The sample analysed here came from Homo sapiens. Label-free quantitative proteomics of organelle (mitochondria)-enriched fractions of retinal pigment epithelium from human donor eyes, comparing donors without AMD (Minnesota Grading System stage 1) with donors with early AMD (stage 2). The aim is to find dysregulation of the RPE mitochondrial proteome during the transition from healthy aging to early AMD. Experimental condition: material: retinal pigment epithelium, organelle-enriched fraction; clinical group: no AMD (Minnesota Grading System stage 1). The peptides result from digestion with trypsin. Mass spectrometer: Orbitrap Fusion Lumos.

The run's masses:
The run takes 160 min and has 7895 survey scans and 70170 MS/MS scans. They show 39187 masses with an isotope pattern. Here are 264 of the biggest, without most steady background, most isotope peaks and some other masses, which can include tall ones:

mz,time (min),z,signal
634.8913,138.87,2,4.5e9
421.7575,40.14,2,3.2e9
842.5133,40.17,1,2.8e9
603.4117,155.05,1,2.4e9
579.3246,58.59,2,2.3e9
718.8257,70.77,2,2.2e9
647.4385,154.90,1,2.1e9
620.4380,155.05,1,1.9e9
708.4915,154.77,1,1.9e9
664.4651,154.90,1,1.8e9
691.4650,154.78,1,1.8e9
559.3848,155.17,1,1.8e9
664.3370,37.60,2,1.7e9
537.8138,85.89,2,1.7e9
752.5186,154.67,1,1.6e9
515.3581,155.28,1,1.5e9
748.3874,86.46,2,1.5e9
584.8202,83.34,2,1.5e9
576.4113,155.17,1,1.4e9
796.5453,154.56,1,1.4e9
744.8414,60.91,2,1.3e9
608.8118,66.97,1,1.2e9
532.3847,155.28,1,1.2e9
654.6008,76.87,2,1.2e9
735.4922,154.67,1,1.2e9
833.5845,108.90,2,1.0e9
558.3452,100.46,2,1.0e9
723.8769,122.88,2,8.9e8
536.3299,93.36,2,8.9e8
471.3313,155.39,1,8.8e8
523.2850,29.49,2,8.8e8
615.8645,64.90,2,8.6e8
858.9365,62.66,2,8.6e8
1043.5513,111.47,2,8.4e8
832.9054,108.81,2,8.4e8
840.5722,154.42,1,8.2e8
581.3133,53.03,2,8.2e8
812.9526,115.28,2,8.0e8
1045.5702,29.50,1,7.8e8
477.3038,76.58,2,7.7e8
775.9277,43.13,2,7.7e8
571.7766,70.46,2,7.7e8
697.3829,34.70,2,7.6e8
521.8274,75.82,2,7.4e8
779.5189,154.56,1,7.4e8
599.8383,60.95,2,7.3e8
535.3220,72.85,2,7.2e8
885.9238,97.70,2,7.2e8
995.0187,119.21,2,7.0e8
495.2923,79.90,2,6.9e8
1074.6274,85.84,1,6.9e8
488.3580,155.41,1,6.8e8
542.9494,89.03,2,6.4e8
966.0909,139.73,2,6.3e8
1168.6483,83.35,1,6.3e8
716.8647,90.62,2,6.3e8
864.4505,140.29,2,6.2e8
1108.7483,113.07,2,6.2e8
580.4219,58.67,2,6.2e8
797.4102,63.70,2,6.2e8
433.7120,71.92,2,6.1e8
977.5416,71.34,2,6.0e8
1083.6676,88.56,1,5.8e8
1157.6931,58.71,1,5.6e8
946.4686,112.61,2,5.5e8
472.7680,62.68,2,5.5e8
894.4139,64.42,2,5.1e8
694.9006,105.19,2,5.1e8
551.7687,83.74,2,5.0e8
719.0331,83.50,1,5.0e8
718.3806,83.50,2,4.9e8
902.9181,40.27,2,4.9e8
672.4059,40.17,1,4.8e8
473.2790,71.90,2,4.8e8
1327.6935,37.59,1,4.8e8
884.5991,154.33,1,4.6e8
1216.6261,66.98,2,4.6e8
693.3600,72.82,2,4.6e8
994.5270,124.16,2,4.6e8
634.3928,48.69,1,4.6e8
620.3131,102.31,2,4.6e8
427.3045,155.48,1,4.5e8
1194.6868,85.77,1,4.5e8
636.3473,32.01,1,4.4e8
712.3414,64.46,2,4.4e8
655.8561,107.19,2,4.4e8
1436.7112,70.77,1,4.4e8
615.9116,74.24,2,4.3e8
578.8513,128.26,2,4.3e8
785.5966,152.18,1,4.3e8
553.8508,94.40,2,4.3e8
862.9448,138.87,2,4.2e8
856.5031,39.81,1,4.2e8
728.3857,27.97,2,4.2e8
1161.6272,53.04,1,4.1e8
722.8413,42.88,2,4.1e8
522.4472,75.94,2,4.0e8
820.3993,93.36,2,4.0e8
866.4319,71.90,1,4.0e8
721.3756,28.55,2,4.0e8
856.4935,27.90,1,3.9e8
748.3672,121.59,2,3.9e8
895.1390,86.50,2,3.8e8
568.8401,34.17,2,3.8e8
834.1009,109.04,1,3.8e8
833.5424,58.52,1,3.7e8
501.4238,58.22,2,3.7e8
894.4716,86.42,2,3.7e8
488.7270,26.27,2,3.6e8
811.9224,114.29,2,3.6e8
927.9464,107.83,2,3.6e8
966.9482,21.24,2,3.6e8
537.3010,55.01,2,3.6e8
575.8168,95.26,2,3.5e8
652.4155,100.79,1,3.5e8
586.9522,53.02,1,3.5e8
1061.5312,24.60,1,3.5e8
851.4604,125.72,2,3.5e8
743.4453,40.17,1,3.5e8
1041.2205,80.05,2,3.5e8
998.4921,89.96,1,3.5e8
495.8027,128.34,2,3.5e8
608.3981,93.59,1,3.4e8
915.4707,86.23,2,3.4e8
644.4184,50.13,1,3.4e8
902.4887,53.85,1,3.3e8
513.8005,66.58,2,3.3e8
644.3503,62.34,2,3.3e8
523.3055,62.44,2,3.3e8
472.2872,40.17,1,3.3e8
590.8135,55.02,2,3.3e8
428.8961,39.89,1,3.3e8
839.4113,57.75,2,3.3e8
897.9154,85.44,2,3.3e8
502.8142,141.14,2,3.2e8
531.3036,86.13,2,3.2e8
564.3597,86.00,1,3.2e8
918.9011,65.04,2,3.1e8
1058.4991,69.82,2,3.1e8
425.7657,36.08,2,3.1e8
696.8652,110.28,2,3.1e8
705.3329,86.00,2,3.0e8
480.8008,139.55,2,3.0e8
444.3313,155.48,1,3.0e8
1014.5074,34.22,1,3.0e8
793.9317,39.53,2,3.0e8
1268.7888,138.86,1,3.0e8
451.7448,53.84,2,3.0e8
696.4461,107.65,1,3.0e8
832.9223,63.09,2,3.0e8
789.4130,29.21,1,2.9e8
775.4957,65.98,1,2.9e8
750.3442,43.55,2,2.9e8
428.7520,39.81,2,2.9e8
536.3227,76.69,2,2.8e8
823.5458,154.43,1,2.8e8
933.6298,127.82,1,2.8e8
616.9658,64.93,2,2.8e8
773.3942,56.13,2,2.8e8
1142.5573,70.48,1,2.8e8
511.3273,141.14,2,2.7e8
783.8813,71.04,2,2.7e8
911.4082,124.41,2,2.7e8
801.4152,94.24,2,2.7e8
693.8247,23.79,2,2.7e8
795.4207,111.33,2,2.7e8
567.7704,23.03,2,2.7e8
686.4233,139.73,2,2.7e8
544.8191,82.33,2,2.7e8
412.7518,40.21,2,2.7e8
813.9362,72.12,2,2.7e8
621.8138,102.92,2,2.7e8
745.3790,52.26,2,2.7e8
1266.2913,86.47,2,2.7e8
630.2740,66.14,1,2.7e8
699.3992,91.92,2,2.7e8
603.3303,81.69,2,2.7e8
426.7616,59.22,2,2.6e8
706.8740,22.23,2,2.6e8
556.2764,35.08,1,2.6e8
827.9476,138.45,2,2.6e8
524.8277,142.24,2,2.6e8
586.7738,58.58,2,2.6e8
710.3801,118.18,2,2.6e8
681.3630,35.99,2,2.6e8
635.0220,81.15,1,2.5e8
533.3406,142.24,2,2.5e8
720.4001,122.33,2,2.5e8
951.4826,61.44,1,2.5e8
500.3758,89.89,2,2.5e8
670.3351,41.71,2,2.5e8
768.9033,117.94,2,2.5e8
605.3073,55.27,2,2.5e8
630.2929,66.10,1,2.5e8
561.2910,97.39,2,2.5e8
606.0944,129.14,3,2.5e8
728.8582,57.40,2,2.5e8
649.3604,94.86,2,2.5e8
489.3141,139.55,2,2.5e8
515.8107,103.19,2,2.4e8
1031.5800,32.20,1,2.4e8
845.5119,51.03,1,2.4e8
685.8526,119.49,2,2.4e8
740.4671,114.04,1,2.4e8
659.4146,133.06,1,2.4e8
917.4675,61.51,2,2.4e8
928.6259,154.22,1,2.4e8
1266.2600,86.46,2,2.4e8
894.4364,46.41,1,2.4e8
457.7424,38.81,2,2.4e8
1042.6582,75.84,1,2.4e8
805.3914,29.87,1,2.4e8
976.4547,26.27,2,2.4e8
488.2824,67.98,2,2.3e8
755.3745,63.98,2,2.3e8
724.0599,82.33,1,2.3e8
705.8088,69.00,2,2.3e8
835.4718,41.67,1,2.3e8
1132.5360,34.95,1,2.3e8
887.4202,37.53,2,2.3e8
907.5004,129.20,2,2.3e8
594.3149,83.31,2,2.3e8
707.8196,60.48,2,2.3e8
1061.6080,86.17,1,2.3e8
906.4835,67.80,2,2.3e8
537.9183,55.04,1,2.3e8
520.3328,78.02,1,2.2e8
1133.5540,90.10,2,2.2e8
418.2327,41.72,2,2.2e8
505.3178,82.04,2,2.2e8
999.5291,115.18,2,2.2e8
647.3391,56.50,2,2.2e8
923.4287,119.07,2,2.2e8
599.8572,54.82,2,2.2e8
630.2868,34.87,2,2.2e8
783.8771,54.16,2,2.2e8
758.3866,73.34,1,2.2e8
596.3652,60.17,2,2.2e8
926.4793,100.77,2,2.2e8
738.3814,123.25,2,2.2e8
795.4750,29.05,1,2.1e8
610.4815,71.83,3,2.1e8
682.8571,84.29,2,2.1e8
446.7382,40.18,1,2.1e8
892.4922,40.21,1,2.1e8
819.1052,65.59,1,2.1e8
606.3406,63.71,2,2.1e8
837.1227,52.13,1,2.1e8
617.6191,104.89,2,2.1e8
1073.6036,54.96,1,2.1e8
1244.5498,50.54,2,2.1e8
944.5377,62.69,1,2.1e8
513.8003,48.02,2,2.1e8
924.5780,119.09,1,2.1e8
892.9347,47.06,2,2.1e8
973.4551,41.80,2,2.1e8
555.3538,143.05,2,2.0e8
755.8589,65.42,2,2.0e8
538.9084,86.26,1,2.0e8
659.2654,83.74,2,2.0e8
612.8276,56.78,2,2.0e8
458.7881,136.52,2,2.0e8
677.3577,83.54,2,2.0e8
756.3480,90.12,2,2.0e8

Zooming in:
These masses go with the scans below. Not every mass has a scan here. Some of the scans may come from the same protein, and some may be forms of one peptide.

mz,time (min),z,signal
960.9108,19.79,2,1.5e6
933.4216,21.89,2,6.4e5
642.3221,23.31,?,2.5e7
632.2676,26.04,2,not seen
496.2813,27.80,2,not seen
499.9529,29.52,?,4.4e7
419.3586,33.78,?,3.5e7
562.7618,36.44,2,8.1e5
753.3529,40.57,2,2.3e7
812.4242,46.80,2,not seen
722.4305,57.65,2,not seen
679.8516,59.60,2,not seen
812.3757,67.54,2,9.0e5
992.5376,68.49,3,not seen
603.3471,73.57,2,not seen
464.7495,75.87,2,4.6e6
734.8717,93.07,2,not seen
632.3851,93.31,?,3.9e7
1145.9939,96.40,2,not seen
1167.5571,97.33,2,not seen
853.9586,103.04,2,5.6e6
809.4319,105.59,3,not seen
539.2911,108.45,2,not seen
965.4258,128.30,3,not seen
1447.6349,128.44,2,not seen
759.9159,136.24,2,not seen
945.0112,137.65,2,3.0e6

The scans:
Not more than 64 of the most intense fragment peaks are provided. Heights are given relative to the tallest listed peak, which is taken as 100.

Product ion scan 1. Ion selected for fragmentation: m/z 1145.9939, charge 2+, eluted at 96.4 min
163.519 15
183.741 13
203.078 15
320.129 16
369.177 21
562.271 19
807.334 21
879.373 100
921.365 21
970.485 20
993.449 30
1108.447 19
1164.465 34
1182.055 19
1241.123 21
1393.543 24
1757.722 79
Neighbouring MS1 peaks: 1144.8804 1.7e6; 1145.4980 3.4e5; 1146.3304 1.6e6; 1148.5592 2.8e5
Candidate peptides:
1. DLTGFPGPLNDQDN[Deamidated]EDC[Carbamidomethyl]INR, 65%
2. DLTGFPGPLNDQDNEDC[Carbamidomethyl]IN[Deamidated]R, 15%
The fragments leave the site open.
Source protein: Alpha-2-macroglobulin (A2M, P01023), if the peptide is right
Ions assigned (top candidate):
163.519 15 none
183.741 13 none
203.078 15 none
320.129 16 none
369.177 21 b4-H2O
562.271 19 y4
807.334 21 none
879.373 100 y15(2+)
921.365 21 y7
970.485 20 none
993.449 30 none
1108.447 19 none
1164.465 34 y9
1182.055 19 none
1241.123 21 none
1393.543 24 y11
1757.722 79 y15

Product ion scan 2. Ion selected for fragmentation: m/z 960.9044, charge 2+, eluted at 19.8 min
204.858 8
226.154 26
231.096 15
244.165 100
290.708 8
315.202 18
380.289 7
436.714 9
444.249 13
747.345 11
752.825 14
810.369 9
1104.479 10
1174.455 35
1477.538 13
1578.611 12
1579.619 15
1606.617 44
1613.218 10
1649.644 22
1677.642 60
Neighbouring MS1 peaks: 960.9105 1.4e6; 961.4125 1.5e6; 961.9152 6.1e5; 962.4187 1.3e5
Candidate peptides:
1. TEADEDRGQGDSSEEAPK, 90%
Source protein: Sushi domain-containing protein 5 (SUSD5, O60279)
Ions assigned:
204.858 8 none
226.154 26 y2-H2O
231.096 15 b2
244.165 100 y2
290.708 8 none
315.202 18 y3
380.289 7 none
436.714 9 none
444.249 13 y4
747.345 11 y7
752.825 14 y14(2+)
810.369 9 none
1104.479 10 y11
1174.455 35 b11
1477.538 13 b14
1578.611 12 a15
1579.619 15 a15 iso1
1606.617 44 b15
1613.218 10 none
1649.644 22 a16
1677.642 60 b16

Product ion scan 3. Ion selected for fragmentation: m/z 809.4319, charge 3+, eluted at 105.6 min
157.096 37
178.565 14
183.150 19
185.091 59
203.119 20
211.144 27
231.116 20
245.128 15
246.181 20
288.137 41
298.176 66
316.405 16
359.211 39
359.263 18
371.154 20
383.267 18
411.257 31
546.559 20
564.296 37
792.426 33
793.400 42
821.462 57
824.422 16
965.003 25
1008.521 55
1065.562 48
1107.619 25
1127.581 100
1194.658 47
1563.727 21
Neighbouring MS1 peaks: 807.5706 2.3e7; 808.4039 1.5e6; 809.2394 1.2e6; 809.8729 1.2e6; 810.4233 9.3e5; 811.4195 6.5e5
Candidate peptides:
1. SPILSSSASTSTLSSAKPFMSLVK, 90%
Source protein: Testis-expressed protein 2 (TEX2, Q8IWB9)
Ions assigned:
157.096 37 a2
178.565 14 none
183.150 19 int. PI-CO
185.091 59 b2
203.119 20 none
211.144 27 int. PI
231.116 20 none
245.128 15 int. PF
246.181 20 y2
288.137 41 none
298.176 66 b3
316.405 16 none
359.211 39 none
359.263 18 y3
371.154 20 none
383.267 18 a4
411.257 31 b4
546.559 20 none
564.296 37 none
792.426 33 none
793.400 42 none
821.462 57 y7
824.422 16 none
965.003 25 y19(2+)
1008.521 55 y20(2+)
1065.562 48 none
1107.619 25 y10
1127.581 100 none
1194.658 47 y11
1563.727 21 none

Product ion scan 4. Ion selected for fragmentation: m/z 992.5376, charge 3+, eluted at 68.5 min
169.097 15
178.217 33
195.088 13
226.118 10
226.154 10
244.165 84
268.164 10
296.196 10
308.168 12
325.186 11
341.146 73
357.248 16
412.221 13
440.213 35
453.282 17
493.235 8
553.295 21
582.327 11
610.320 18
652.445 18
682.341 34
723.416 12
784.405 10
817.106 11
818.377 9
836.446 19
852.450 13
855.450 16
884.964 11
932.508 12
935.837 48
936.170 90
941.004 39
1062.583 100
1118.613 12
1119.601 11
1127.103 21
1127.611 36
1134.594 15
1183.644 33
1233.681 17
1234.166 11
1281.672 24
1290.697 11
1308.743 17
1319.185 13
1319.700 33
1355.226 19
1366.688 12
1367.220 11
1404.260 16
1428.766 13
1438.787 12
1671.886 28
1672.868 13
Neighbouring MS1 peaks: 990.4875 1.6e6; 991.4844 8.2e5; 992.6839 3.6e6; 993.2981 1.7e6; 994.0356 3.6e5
Candidate peptides:
1. GLPAGDVLEPVQKPHEGPGEMGKPVVIPK, 90%
Source protein: Polypeptide N-acetylgalactosaminyltransferase 1 (GALNT1, Q10472)
Ions assigned:
169.097 15 none
178.217 33 none
195.088 13 none
226.118 10 int. PAG
226.154 10 y2-H2O
244.165 84 y2
268.164 10 b3
296.196 10 int. PVV
308.168 12 none
325.186 11 int. PVQ
341.146 73 int. PAGD
357.248 16 y3
412.221 13 none
440.213 35 int. PAGDV
453.282 17 int. PVQK
493.235 8 b6-H2O
553.295 21 int. PAGDVL
582.327 11 a7
610.320 18 b7
652.445 18 y6
682.341 34 none
723.416 12 none
784.405 10 none
817.106 11 none
818.377 9 none
836.446 19 y16(2+)
852.450 13 b9
855.450 16 none
884.964 11 none
932.508 12 none
935.837 48 y27(3+)
936.170 90 y27(3+) iso1
941.004 39 none
1062.583 100 y20(2+)
1118.613 12 none
1119.601 11 none
1127.103 21 y21(2+)
1127.611 36 y21(2+) iso1
1134.594 15 none
1183.644 33 y22(2+)
1233.681 17 y12-H2O
1234.166 11 none
1281.672 24 y24-H2O(2+)
1290.697 11 y24(2+)
1308.743 17 y13
1319.185 13 y25(2+)
1319.700 33 none
1355.226 19 none
1366.688 12 none
1367.220 11 none
1404.260 16 none
1428.766 13 none
1438.787 12 none
1671.886 28 y16
1672.868 13 none

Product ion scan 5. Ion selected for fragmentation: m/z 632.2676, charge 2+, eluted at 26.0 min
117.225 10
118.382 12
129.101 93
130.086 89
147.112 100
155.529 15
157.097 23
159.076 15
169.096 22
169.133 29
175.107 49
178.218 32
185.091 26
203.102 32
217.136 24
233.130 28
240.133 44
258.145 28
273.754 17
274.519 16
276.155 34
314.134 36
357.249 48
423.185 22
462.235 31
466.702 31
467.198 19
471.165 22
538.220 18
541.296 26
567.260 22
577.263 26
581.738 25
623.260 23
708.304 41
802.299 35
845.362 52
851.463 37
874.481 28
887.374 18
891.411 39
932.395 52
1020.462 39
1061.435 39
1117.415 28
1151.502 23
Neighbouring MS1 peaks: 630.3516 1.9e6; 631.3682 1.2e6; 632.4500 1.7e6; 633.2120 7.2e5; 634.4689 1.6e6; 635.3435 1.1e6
Candidate peptides:
1. TTESHMDWEK, 99%
Source protein: Nucleolar transcription factor 1 (UBTF, P17480)
Ions assigned:
117.225 10 none
118.382 12 none
129.101 93 y1-H2O
130.086 89 y1-NH3
147.112 100 y1
155.529 15 none
157.097 23 none
159.076 15 none
169.096 22 none
169.133 29 none
175.107 49 a2
178.218 32 none
185.091 26 b2-H2O
203.102 32 b2
217.136 24 none
233.130 28 none
240.133 44 none
258.145 28 y2-H2O
273.754 17 none
274.519 16 none
276.155 34 y2
314.134 36 b3-H2O
357.249 48 none
423.185 22 y6(2+)
462.235 31 y3
466.702 31 y7(2+)
467.198 19 none
471.165 22 int. SHMD
538.220 18 b5-H2O
541.296 26 none
567.260 22 none
577.263 26 y4
581.738 25 y9(2+)
623.260 23 prec-H2O(2+)
708.304 41 y5
802.299 35 b7
845.362 52 y6
851.463 37 none
874.481 28 none
887.374 18 none
891.411 39 none
932.395 52 y7
1020.462 39 none
1061.435 39 y8
1117.415 28 b9
1151.502 23 none

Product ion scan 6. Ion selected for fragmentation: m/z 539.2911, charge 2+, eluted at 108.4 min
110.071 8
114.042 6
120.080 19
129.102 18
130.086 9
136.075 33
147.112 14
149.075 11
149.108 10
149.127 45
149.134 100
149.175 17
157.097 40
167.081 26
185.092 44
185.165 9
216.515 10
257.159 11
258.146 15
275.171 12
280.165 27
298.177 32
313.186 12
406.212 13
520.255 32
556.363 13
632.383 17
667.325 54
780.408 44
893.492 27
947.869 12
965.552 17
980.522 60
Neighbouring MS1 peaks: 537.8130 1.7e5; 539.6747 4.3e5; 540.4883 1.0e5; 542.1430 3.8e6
Candidate peptides:
1. PSLLFNMQK, 99%
Source protein: Protein EFR3 homolog A (EFR3A, Q14156)
Ions assigned:
110.071 8 none
114.042 6 none
120.080 19 immonium F
129.102 18 y1-H2O
130.086 9 y1-NH3
136.075 33 none
147.112 14 y1
149.075 11 none
149.108 10 none
149.127 45 none
149.134 100 none
149.175 17 none
157.097 40 a2
167.081 26 b2-H2O
185.092 44 b2
185.165 9 none
216.515 10 none
257.159 11 y2-H2O
258.146 15 y2-NH3
275.171 12 y2
280.165 27 b3-H2O
298.177 32 b3
313.186 12 none
406.212 13 y3
520.255 32 y4
556.363 13 none
632.383 17 none
667.325 54 y5
780.408 44 y6
893.492 27 y7
947.869 12 none
965.552 17 none
980.522 60 y8

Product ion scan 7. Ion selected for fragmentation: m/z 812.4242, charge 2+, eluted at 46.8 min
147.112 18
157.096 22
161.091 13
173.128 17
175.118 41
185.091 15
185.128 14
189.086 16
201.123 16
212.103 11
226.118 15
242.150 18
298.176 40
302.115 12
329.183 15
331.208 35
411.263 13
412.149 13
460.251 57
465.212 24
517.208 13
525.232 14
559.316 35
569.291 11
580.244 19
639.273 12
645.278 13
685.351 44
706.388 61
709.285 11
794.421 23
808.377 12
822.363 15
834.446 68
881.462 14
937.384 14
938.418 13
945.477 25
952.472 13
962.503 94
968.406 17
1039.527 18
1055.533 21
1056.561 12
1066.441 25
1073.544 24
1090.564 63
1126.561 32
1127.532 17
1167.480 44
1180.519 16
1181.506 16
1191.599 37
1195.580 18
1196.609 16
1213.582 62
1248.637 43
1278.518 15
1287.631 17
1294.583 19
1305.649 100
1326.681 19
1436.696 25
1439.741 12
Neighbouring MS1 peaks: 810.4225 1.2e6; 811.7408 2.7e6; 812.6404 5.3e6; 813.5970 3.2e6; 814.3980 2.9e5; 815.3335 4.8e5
Compared with scan 3, this peptide measures about 802.44 Da lighter. The peaks in common include that scan's b2, b3 and b4.
Candidate peptides:
1. SPILSSSASTSTLSSAK, 99%
Source protein: Testis-expressed protein 2 (TEX2, Q8IWB9)
Ions assigned:
147.112 18 y1
157.096 22 a2
161.091 13 none
173.128 17 none
175.118 41 none
185.091 15 b2
185.128 14 none
189.086 16 none
201.123 16 y2-NH3
212.103 11 none
226.118 15 none
242.150 18 none
298.176 40 b3
302.115 12 none
329.183 15 none
331.208 35 none
411.263 13 b4
412.149 13 none
460.251 57 none
465.212 24 none
517.208 13 none
525.232 14 none
559.316 35 none
569.291 11 none
580.244 19 none
639.273 12 none
645.278 13 none
685.351 44 none
706.388 61 none
709.285 11 none
794.421 23 y8
808.377 12 none
822.363 15 none
834.446 68 none
881.462 14 y9
937.384 14 none
938.418 13 none
945.477 25 none
952.472 13 none
962.503 94 none
968.406 17 none
1039.527 18 y11
1055.533 21 none
1056.561 12 none
1066.441 25 none
1073.544 24 none
1090.564 63 none
1126.561 32 y12
1127.532 17 none
1167.480 44 none
1180.519 16 none
1181.506 16 none
1191.599 37 none
1195.580 18 y13-H2O
1196.609 16 none
1213.582 62 y13
1248.637 43 none
1278.518 15 none
1287.631 17 none
1294.583 19 none
1305.649 100 none
1326.681 19 y14
1436.696 25 none
1439.741 12 y15

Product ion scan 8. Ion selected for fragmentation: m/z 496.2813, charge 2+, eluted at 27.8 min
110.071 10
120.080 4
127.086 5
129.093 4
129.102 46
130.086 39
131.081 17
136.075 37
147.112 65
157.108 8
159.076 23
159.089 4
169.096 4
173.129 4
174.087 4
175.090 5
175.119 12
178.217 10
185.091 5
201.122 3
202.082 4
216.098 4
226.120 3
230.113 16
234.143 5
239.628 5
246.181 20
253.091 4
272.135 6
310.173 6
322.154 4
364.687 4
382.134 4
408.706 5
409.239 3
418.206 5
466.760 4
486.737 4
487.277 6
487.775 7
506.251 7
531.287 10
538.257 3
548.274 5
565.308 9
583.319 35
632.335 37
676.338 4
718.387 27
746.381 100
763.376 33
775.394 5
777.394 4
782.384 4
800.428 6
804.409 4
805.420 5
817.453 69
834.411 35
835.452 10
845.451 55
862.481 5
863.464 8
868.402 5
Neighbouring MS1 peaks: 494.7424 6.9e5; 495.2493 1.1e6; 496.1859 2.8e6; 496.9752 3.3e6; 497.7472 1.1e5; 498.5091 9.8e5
Candidate peptides:
1. RPLESYVK, 95%
Source protein: Polypeptide N-acetylgalactosaminyltransferase 1 (GALNT1, Q10472)
Ions assigned:
110.071 10 none
120.080 4 none
127.086 5 none
129.093 4 none
129.102 46 y1-H2O
130.086 39 y1-NH3
131.081 17 none
136.075 37 immonium Y
147.112 65 y1
157.108 8 none
159.076 23 none
159.089 4 none
169.096 4 none
173.129 4 none
174.087 4 none
175.090 5 none
175.119 12 none
178.217 10 none
185.091 5 none
201.122 3 none
202.082 4 none
216.098 4 none
226.120 3 none
230.113 16 none
234.143 5 none
239.628 5 none
246.181 20 y2
253.091 4 none
272.135 6 none
310.173 6 none
322.154 4 none
364.687 4 b6-H2O(2+)
382.134 4 none
408.706 5 none
409.239 3 y3
418.206 5 none
466.760 4 none
486.737 4 none
487.277 6 prec-H2O(2+)
487.775 7 none
506.251 7 none
531.287 10 none
538.257 3 none
548.274 5 none
565.308 9 b5-H2O
583.319 35 b5
632.335 37 none
676.338 4 none
718.387 27 a6
746.381 100 b6
763.376 33 none
775.394 5 none
777.394 4 none
782.384 4 none
800.428 6 none
804.409 4 none
805.420 5 none
817.453 69 y7-H2O
834.411 35 none
835.452 10 y7
845.451 55 b7
862.481 5 none
863.464 8 none
868.402 5 none

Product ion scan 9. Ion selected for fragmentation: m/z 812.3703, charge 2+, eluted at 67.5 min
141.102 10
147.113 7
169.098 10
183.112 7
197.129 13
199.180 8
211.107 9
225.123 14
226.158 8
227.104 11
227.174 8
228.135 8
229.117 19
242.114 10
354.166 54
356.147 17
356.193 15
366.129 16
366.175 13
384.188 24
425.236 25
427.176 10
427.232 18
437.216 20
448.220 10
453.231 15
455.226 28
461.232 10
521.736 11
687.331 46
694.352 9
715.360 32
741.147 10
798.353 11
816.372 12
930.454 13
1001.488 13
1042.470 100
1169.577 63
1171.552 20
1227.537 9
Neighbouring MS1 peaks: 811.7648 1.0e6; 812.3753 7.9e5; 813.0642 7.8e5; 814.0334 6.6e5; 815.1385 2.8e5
Candidate peptides:
1. [Gln->pyro-Glu]-QLEVEPEEPEAENK, 99%
Source protein: Lon protease homolog, mitochondrial (LONP1, P36776)
Ions assigned:
141.102 10 none
147.113 7 y1
169.098 10 none
183.112 7 none
197.129 13 a2
199.180 8 none
211.107 9 none
225.123 14 b2
226.158 8 none
227.104 11 none
227.174 8 none
228.135 8 none
229.117 19 none
242.114 10 none
354.166 54 b3
356.147 17 int. EPE
356.193 15 none
366.129 16 none
366.175 13 none
384.188 24 none
425.236 25 a4
427.176 10 none
427.232 18 none
437.216 20 none
448.220 10 none
453.231 15 b4
455.226 28 none
461.232 10 y4
521.736 11 y9(2+)
687.331 46 y6
694.352 9 none
715.360 32 none
741.147 10 none
798.353 11 y7-H2O
816.372 12 y7
930.454 13 none
1001.488 13 none
1042.470 100 y9
1169.577 63 none
1171.552 20 none
1227.537 9 none

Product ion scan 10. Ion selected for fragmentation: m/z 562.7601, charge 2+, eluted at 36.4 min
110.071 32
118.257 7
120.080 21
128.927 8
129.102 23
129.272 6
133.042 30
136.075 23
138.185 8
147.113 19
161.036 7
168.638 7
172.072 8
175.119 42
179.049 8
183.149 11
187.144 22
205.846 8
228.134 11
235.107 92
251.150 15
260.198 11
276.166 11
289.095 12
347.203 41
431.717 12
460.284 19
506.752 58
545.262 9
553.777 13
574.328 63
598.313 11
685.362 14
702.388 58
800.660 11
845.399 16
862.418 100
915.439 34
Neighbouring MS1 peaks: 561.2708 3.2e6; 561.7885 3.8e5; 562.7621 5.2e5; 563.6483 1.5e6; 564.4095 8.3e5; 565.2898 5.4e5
Candidate peptides:
1. DFC[Carbamidomethyl]QNIATR, 99%
Source protein: Unconventional myosin-VIIa (MYO7A, Q13402)
Ions assigned:
110.071 32 none
118.257 7 none
120.080 21 immonium F
128.927 8 none
129.102 23 none
129.272 6 none
133.042 30 immonium C(cam)
136.075 23 none
138.185 8 none
147.113 19 none
161.036 7 none
168.638 7 none
172.072 8 none
175.119 42 y1
179.049 8 none
183.149 11 none
187.144 22 none
205.846 8 none
228.134 11 int. NI
235.107 92 a2
251.150 15 none
260.198 11 none
276.166 11 y2
289.095 12 int. C[Carbamidomethyl]Q
347.203 41 y3
431.717 12 y7(2+)
460.284 19 y4
506.752 58 none
545.262 9 none
553.777 13 none
574.328 63 y5
598.313 11 none
685.362 14 y6-NH3
702.388 58 y6
800.660 11 none
845.399 16 y7-NH3
862.418 100 y7
915.439 34 none

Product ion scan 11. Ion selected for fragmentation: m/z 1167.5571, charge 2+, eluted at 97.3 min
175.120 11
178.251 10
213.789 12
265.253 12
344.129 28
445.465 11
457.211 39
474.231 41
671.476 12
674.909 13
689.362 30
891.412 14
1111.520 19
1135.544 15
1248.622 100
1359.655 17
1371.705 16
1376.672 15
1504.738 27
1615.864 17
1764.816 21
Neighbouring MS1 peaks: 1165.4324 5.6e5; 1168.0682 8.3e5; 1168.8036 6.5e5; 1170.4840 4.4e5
Candidate peptides:
1. IPMDIMEQQPFLSDSKPSDR, 90%
Source protein: Electrogenic sodium bicarbonate cotransporter 1 (SLC4A4, Q9Y6R1)
Ions assigned:
175.120 11 y1
178.251 10 none
213.789 12 none
265.253 12 none
344.129 28 int. PMD
445.465 11 none
457.211 39 b4
474.231 41 y4
671.476 12 none
674.909 13 none
689.362 30 y6
891.412 14 y8
1111.520 19 none
1135.544 15 none
1248.622 100 y11
1359.655 17 y12-NH3
1371.705 16 none
1376.672 15 y12
1504.738 27 y13
1615.864 17 none
1764.816 21 y15

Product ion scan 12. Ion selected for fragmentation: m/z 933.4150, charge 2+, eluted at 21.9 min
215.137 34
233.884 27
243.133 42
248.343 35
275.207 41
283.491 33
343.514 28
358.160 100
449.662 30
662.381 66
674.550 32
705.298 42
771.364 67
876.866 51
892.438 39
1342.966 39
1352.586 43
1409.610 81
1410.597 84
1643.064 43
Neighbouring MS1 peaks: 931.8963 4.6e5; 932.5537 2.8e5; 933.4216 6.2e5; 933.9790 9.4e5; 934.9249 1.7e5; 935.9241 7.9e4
Candidate peptides:
1. IEDVGSDEEDDSGKDKK, 99%
Source protein: Heat shock protein HSP 90-beta (HSP90AB1, P08238) (or a close relative)
Ions assigned:
215.137 34 a2
233.884 27 none
243.133 42 b2
248.343 35 none
275.207 41 y2
283.491 33 none
343.514 28 none
358.160 100 b3
449.662 30 none
662.381 66 y6
674.550 32 none
705.298 42 y13(2+)
771.364 67 none
876.866 51 y16(2+)
892.438 39 y8
1342.966 39 none
1352.586 43 y12
1409.610 81 y13
1410.597 84 none
1643.064 43 none

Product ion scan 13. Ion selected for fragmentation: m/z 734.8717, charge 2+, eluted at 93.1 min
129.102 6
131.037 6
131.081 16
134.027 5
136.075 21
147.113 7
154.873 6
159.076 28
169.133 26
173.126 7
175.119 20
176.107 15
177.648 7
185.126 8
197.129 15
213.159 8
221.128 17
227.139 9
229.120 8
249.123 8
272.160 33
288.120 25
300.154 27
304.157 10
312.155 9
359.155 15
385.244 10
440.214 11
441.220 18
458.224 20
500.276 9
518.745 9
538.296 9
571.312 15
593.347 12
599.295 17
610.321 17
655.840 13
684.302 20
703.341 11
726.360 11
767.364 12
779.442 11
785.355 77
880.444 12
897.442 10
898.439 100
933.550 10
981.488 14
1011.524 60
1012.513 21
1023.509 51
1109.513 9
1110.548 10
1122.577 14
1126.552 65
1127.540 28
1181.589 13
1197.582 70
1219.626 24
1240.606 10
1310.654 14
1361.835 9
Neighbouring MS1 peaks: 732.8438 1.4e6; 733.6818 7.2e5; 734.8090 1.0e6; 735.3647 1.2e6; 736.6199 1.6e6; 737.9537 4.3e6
Candidate peptides:
1. SAIADLLTNEHER, 99%
Source protein: Catenin delta-1 (CTNND1, O60716)
Ions assigned:
129.102 6 none
131.037 6 none
131.081 16 a2
134.027 5 none
136.075 21 none
147.113 7 none
154.873 6 none
159.076 28 b2
169.133 26 none
173.126 7 none
175.119 20 y1
176.107 15 none
177.648 7 none
185.126 8 int. AI
197.129 15 none
213.159 8 none
221.128 17 none
227.139 9 none
229.120 8 int. DL
249.123 8 none
272.160 33 b3
288.120 25 none
300.154 27 int. IAD
304.157 10 y2
312.155 9 none
359.155 15 none
385.244 10 none
440.214 11 b5-H2O
441.220 18 y3
458.224 20 b5
500.276 9 none
518.745 9 none
538.296 9 none
571.312 15 b6
593.347 12 none
599.295 17 y10(2+)
610.321 17 none
655.840 13 y11(2+)
684.302 20 y5
703.341 11 none
726.360 11 prec-NH3(2+)
767.364 12 none
779.442 11 none
785.355 77 y6
880.444 12 none
897.442 10 none
898.439 100 y7
933.550 10 none
981.488 14 none
1011.524 60 y8
1012.513 21 none
1023.509 51 none
1109.513 9 y9-NH3
1110.548 10 none
1122.577 14 none
1126.552 65 y9
1127.540 28 none
1181.589 13 none
1197.582 70 y10
1219.626 24 none
1240.606 10 none
1310.654 14 y11
1361.835 9 none

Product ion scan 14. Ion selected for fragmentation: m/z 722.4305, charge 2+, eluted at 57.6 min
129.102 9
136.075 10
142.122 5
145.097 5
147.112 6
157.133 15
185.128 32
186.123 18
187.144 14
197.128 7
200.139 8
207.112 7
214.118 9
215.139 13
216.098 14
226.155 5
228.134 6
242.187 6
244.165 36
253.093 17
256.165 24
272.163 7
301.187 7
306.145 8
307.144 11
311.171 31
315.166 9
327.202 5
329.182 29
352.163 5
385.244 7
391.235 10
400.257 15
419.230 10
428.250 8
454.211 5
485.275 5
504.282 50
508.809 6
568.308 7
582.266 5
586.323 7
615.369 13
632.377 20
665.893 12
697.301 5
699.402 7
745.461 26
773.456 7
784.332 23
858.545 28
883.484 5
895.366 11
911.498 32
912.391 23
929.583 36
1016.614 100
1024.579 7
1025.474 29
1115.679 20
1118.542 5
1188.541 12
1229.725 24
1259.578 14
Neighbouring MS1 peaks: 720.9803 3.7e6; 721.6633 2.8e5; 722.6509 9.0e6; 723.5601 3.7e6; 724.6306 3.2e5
Candidate peptides:
1. ITNVSAIIKPYPK, 99%
Source protein: Phosphatidylinositol 4-kinase alpha (PI4KA, P42356)
Ions assigned:
129.102 9 y1-H2O
136.075 10 immonium Y
142.122 5 none
145.097 5 none
147.112 6 y1
157.133 15 none
185.128 32 none
186.123 18 int. NV-CO
187.144 14 a2
197.128 7 b2-H2O
200.139 8 none
207.112 7 none
214.118 9 int. NV
215.139 13 b2
216.098 14 int. TN
226.155 5 y2-H2O
228.134 6 none
242.187 6 int. IK
244.165 36 y2
253.093 17 none
256.165 24 none
272.163 7 int. SAI
301.187 7 a3
306.145 8 none
307.144 11 none
311.171 31 b3-H2O
315.166 9 int. TNV
327.202 5 none
329.182 29 b3
352.163 5 none
385.244 7 int. SAII
391.235 10 none
400.257 15 a4
419.230 10 none
428.250 8 b4
454.211 5 none
485.275 5 none
504.282 50 y4
508.809 6 y9(2+)
568.308 7 b6-H2O
582.266 5 none
586.323 7 b6
615.369 13 y11(2+)
632.377 20 y5
665.893 12 y12(2+)
697.301 5 none
699.402 7 b7
745.461 26 y6
773.456 7 none
784.332 23 none
858.545 28 y7
883.484 5 none
895.366 11 none
911.498 32 none
912.391 23 none
929.583 36 y8
1016.614 100 y9
1024.579 7 none
1025.474 29 none
1115.679 20 y10
1118.542 5 none
1188.541 12 none
1229.725 24 y11
1259.578 14 none
Probable second peptide in the scan: IAAYLQSDQFC[Carbamidomethyl]K (2+), giving 185.128 -> b2, 256.165 -> b3, 307.144 -> y2, 419.230 -> b4, 454.211 -> y3, 582.266 -> y4, 697.301 -> y5, 784.332 -> y6, 912.391 -> y7, 1025.474 -> y8, 1188.541 -> y9, 1259.578 -> y10

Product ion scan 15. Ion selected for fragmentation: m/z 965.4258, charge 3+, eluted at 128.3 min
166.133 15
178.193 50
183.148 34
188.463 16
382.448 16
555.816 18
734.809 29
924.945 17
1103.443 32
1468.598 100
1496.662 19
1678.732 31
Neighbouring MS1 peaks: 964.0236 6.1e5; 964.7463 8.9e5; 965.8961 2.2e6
Candidate peptides:
1. EMVEEDLDAALPLPDEDEEDLSEYK, 60%
Source protein: Unconventional myosin-VIIa (MYO7A, Q13402), if the peptide is right
Ions assigned:
166.133 15 none
178.193 50 none
183.148 34 none
188.463 16 none
382.448 16 none
555.816 18 none
734.809 29 y12(2+)
924.945 17 none
1103.443 32 b10
1468.598 100 y12
1496.662 19 none
1678.732 31 y14

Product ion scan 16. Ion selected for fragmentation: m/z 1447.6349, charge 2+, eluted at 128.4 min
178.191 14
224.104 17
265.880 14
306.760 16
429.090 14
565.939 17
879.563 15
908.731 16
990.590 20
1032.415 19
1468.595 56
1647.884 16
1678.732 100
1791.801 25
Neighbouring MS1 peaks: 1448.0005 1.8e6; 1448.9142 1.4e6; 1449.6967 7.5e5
Candidate peptides:
1. EMVEEDLDAALPLPDEDEEDLSEYK, 60%
Source protein: Unconventional myosin-VIIa (MYO7A, Q13402), if the peptide is right
Ions assigned:
178.191 14 none
224.104 17 none
265.880 14 none
306.760 16 none
429.090 14 none
565.939 17 none
879.563 15 none
908.731 16 none
990.590 20 none
1032.415 19 b9
1468.595 56 y12
1647.884 16 none
1678.732 100 y14
1791.801 25 y15

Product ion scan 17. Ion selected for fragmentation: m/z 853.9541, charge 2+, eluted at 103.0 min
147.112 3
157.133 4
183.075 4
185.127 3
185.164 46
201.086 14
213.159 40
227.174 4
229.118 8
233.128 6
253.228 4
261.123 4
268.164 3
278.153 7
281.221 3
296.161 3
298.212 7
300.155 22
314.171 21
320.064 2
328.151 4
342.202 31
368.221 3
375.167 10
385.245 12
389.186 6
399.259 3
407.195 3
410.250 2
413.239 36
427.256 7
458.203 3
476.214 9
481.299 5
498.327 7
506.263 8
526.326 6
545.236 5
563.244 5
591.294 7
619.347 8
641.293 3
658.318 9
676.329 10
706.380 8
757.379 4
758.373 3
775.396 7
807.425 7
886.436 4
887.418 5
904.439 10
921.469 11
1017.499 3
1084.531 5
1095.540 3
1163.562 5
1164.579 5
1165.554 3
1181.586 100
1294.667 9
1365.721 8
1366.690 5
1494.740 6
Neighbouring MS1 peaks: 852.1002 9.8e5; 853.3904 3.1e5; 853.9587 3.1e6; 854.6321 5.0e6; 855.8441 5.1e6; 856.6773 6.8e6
Candidate peptides:
1. LVEALPYNTSLVEMK, 99%
Source protein: Tropomodulin-1 (TMOD1, P28289)
Ions assigned:
147.112 3 y1
157.133 4 int. AL-CO
183.075 4 int. EA-H2O
185.127 3 int. AL
185.164 46 a2
201.086 14 int. EA
213.159 40 b2
227.174 4 none
229.118 8 int. VE
233.128 6 none
253.228 4 none
261.123 4 y2-NH3
268.164 3 none
278.153 7 y2
281.221 3 none
296.161 3 int. EAL-H2O
298.212 7 none
300.155 22 int. VEA
314.171 21 int. EAL
320.064 2 none
328.151 4 none
342.202 31 b3
368.221 3 none
375.167 10 int. PYN
385.245 12 a4
389.186 6 y3-H2O
399.259 3 none
407.195 3 y3
410.250 2 none
413.239 36 b4
427.256 7 none
458.203 3 none
476.214 9 int. PYNT
481.299 5 none
498.327 7 a5
506.263 8 y4
526.326 6 b5
545.236 5 none
563.244 5 int. PYNTS
591.294 7 y10(2+)
619.347 8 y5
641.293 3 none
658.318 9 none
676.329 10 int. PYNTSL
706.380 8 y6
757.379 4 none
758.373 3 none
775.396 7 none
807.425 7 y7
886.436 4 none
887.418 5 none
904.439 10 y8-NH3
921.469 11 y8
1017.499 3 none
1084.531 5 y9
1095.540 3 none
1163.562 5 none
1164.579 5 none
1165.554 3 none
1181.586 100 y10
1294.667 9 y11
1365.721 8 none
1366.690 5 none
1494.740 6 y13

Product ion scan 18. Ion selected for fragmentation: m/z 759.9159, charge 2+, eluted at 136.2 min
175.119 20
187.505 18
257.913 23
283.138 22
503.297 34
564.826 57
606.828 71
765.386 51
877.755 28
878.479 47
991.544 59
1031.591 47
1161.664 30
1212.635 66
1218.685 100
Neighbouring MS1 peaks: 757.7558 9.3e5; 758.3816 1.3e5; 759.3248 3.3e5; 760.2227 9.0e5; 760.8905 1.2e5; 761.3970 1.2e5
Candidate peptides:
1. NSVGGLLLFDITNR, 99%
Source protein: Ras-related protein Rab-39B (RAB39B, Q96DA2)
Ions assigned:
175.119 20 y1
187.505 18 none
257.913 23 none
283.138 22 b3-H2O
503.297 34 y4
564.826 57 none
606.828 71 none
765.386 51 y6
877.755 28 none
878.479 47 y7
991.544 59 y8
1031.591 47 none
1161.664 30 y10
1212.635 66 none
1218.685 100 y11

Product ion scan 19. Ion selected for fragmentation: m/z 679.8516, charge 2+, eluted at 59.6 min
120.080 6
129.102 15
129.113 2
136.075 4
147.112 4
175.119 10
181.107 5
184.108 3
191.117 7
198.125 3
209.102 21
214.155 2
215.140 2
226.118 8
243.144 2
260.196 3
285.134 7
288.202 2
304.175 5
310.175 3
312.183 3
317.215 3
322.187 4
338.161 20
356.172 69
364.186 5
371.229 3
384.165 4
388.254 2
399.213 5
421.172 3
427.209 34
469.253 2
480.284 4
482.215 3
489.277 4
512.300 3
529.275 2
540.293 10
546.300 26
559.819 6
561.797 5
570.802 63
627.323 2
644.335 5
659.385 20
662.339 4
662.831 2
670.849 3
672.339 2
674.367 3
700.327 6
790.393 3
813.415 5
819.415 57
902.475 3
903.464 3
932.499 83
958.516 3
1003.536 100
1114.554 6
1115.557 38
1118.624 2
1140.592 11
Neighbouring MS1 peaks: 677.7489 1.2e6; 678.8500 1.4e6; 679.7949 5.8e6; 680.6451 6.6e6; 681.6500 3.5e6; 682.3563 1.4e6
Candidate peptides:
1. AFHALC[Carbamidomethyl]LGSGGLR, 99%
Source protein: G-protein coupled receptor 143 (GPR143, P51810)
Ions assigned:
120.080 6 immonium F
129.102 15 none
129.113 2 immonium R
136.075 4 none
147.112 4 none
175.119 10 y1
181.107 5 int. HA-CO
184.108 3 none
191.117 7 a2
198.125 3 none
209.102 21 int. HA
214.155 2 none
215.140 2 none
226.118 8 none
243.144 2 none
260.196 3 none
285.134 7 int. FH
288.202 2 y2
304.175 5 none
310.175 3 none
312.183 3 none
317.215 3 none
322.187 4 int. HAL
338.161 20 b3-H2O
356.172 69 b3
364.186 5 none
371.229 3 none
384.165 4 none
388.254 2 none
399.213 5 a4
421.172 3 none
427.209 34 b4
469.253 2 int. FHAL
480.284 4 none
482.215 3 int. HALC[Carbamidomethyl]
489.277 4 y5
512.300 3 a5
529.275 2 y6-NH3
540.293 10 b5
546.300 26 y6
559.819 6 none
561.797 5 y11-H2O(2+)
570.802 63 y11(2+)
627.323 2 none
644.335 5 y12(2+)
659.385 20 y7
662.339 4 none
662.831 2 none
670.849 3 prec-H2O(2+)
672.339 2 none
674.367 3 none
700.327 6 b6
790.393 3 none
813.415 5 b7
819.415 57 y8
902.475 3 none
903.464 3 none
932.499 83 y9
958.516 3 none
1003.536 100 y10
1114.554 6 none
1115.557 38 none
1118.624 2 none
1140.592 11 y11

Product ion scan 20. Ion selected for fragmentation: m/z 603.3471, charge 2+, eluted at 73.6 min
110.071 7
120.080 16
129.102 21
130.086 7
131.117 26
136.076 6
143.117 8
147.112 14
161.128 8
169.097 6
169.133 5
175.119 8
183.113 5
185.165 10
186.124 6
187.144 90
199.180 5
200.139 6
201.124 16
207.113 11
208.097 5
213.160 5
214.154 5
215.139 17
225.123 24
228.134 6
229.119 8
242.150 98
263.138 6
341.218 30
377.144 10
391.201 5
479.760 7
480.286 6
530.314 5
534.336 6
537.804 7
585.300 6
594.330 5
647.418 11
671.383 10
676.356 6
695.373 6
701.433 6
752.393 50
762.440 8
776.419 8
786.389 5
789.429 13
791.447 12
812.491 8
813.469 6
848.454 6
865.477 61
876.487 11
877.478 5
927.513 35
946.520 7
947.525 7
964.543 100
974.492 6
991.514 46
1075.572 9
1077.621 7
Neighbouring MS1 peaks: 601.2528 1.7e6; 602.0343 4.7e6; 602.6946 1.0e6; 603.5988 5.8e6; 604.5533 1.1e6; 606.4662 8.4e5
Candidate peptides:
1. LQVLGTNSFVK, 99%
Source protein: Protein EFR3 homolog A (EFR3A, Q14156)
Ions assigned:
110.071 7 none
120.080 16 immonium F
129.102 21 y1-H2O
130.086 7 y1-NH3
131.117 26 none
136.076 6 none
143.117 8 none
147.112 14 y1
161.128 8 none
169.097 6 none
169.133 5 none
175.119 8 none
183.113 5 none
185.165 10 int. VL-CO
186.124 6 none
187.144 90 none
199.180 5 none
200.139 6 int. QV-CO
201.124 16 none
207.113 11 none
208.097 5 none
213.160 5 int. VL
214.154 5 a2
215.139 17 none
225.123 24 b2-NH3
228.134 6 int. QV
229.119 8 none
242.150 98 b2
263.138 6 none
341.218 30 b3
377.144 10 none
391.201 5 none
479.760 7 none
480.286 6 y4
530.314 5 none
534.336 6 none
537.804 7 y10-H2O(2+)
585.300 6 none
594.330 5 y5
647.418 11 none
671.383 10 none
676.356 6 none
695.373 6 y6
701.433 6 none
752.393 50 y7
762.440 8 none
776.419 8 none
786.389 5 none
789.429 13 none
791.447 12 none
812.491 8 none
813.469 6 none
848.454 6 y8-NH3
865.477 61 y8
876.487 11 none
877.478 5 none
927.513 35 none
946.520 7 none
947.525 7 y9-NH3
964.543 100 y9
974.492 6 none
991.514 46 none
1075.572 9 y10-NH3
1077.621 7 none

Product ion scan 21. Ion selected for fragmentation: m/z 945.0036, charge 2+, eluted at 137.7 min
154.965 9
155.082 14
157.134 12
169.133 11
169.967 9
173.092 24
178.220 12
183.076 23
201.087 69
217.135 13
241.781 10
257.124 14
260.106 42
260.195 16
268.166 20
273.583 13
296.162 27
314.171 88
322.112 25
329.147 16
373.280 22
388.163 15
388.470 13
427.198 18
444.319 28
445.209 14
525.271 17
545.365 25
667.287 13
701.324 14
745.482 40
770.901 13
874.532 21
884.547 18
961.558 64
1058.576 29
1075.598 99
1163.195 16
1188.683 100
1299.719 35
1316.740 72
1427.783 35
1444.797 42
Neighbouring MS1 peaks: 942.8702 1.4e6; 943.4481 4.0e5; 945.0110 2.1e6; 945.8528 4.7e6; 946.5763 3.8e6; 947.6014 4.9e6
Candidate peptides:
1. EALMQQLNSESLTALLK, 99%
Source protein: Peroxisomal biogenesis factor 3 (PEX3, P56589)
Ions assigned:
154.965 9 none
155.082 14 none
157.134 12 none
169.133 11 none
169.967 9 none
173.092 24 a2
178.220 12 none
183.076 23 b2-H2O
201.087 69 b2
217.135 13 none
241.781 10 none
257.124 14 int. QQ
260.106 42 int. MQ
260.195 16 y2
268.166 20 none
273.583 13 none
296.162 27 b3-H2O
314.171 88 b3
322.112 25 none
329.147 16 none
373.280 22 y3
388.163 15 int. MQQ
388.470 13 none
427.198 18 b4-H2O
444.319 28 y4
445.209 14 b4
525.271 17 none
545.365 25 y5
667.287 13 none
701.324 14 b6
745.482 40 y7
770.901 13 none
874.532 21 y8
884.547 18 none
961.558 64 y9
1058.576 29 y10-NH3
1075.598 99 y10
1163.195 16 none
1188.683 100 y11
1299.719 35 y12-NH3
1316.740 72 y12
1427.783 35 y13-NH3
1444.797 42 y13

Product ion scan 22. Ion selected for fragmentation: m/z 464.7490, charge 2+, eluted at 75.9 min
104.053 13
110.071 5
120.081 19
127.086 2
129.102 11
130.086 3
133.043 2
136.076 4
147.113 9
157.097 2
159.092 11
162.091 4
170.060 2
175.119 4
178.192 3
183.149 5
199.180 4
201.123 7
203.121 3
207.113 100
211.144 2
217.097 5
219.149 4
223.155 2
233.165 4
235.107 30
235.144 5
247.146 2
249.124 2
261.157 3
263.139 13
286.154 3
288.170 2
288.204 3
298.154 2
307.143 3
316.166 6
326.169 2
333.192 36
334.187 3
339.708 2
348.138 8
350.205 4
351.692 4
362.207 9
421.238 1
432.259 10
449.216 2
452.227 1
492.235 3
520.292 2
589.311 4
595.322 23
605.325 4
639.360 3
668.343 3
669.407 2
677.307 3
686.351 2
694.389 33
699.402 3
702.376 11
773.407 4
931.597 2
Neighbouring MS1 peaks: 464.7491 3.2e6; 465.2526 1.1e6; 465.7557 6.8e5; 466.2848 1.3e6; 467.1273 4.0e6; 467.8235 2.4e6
Candidate peptides:
1. SFVYVWK, 99%
Source protein: Melanocyte protein PMEL (PMEL, P40967)
Ions assigned:
104.053 13 none
110.071 5 none
120.081 19 immonium F
127.086 2 none
129.102 11 y1-H2O
130.086 3 y1-NH3
133.043 2 none
136.076 4 immonium Y
147.113 9 y1
157.097 2 none
159.092 11 immonium W
162.091 4 none
170.060 2 none
175.119 4 none
178.192 3 none
183.149 5 none
199.180 4 none
201.123 7 none
203.121 3 none
207.113 100 a2
211.144 2 none
217.097 5 b2-H2O
219.149 4 int. FV-CO
223.155 2 none
233.165 4 none
235.107 30 b2
235.144 5 int. VY-CO
247.146 2 int. FV
249.124 2 none
261.157 3 none
263.139 13 int. VY
286.154 3 int. VW
288.170 2 none
288.204 3 none
298.154 2 none
307.143 3 none
316.166 6 b3-H2O
326.169 2 none
333.192 36 y2
334.187 3 none
339.708 2 none
348.138 8 none
350.205 4 none
351.692 4 none
362.207 9 int. VYV
421.238 1 y6(2+)
432.259 10 y3
449.216 2 int. YVW
452.227 1 none
492.235 3 none
520.292 2 none
589.311 4 none
595.322 23 y4
605.325 4 none
639.360 3 none
668.343 3 none
669.407 2 none
677.307 3 none
686.351 2 none
694.389 33 y5
699.402 3 none
702.376 11 none
773.407 4 none
931.597 2 none

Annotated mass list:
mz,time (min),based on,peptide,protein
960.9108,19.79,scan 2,TEADEDRGQGDSSEEAPK,SUSD5
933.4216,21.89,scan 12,IEDVGSDEEDDSGKDKK,HSP90AB1 (or a close relative)
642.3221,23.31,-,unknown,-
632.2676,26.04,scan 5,TTESHMDWEK,UBTF
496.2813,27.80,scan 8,RPLESYVK,GALNT1
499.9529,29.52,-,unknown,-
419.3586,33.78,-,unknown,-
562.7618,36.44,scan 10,DFC[Carbamidomethyl]QNIATR,MYO7A
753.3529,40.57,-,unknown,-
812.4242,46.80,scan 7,SPILSSSASTSTLSSAK,TEX2
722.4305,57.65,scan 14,ITNVSAIIKPYPK,PI4KA
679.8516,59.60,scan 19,AFHALC[Carbamidomethyl]LGSGGLR,GPR143
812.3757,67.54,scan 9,[Gln->pyro-Glu]-QLEVEPEEPEAENK,LONP1
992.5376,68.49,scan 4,GLPAGDVLEPVQKPHEGPGEMGKPVVIPK,GALNT1
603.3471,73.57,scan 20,LQVLGTNSFVK,EFR3A
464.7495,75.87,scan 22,SFVYVWK,PMEL
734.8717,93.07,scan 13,SAIADLLTNEHER,CTNND1
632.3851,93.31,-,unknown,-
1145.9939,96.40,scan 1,DLTGFPGPLNDQDN[Deamidated]EDC[Carbamidomethyl]INR (uncertain),"A2M, if the peptide is right"
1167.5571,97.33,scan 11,IPMDIMEQQPFLSDSKPSDR,SLC4A4
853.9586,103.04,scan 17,LVEALPYNTSLVEMK,TMOD1
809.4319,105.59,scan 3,SPILSSSASTSTLSSAKPFMSLVK,TEX2
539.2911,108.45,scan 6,PSLLFNMQK,EFR3A
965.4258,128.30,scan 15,EMVEEDLDAALPLPDEDEEDLSEYK (uncertain),"MYO7A, if the peptide is right"
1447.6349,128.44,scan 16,EMVEEDLDAALPLPDEDEEDLSEYK (uncertain),"MYO7A, if the peptide is right"
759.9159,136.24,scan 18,NSVGGLLLFDITNR,RAB39B
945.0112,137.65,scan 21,EALMQQLNSESLTALLK,PEX3

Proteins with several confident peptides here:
- Scans 3 and 7: 2 peptides of Testis-expressed protein 2 (TEX2, Q8IWB9). These scans cover residues 170-193 of its 1127 residues.
- Scans 4 and 8: 2 peptides of Polypeptide N-acetylgalactosaminyltransferase 1 (GALNT1, Q10472). These scans cover residues 41-69 and 165-172 of its 559 residues.
- Scans 6 and 20: 2 peptides of Protein EFR3 homolog A (EFR3A, Q14156). These scans cover residues 115-125 and 199-207 of its 821 residues.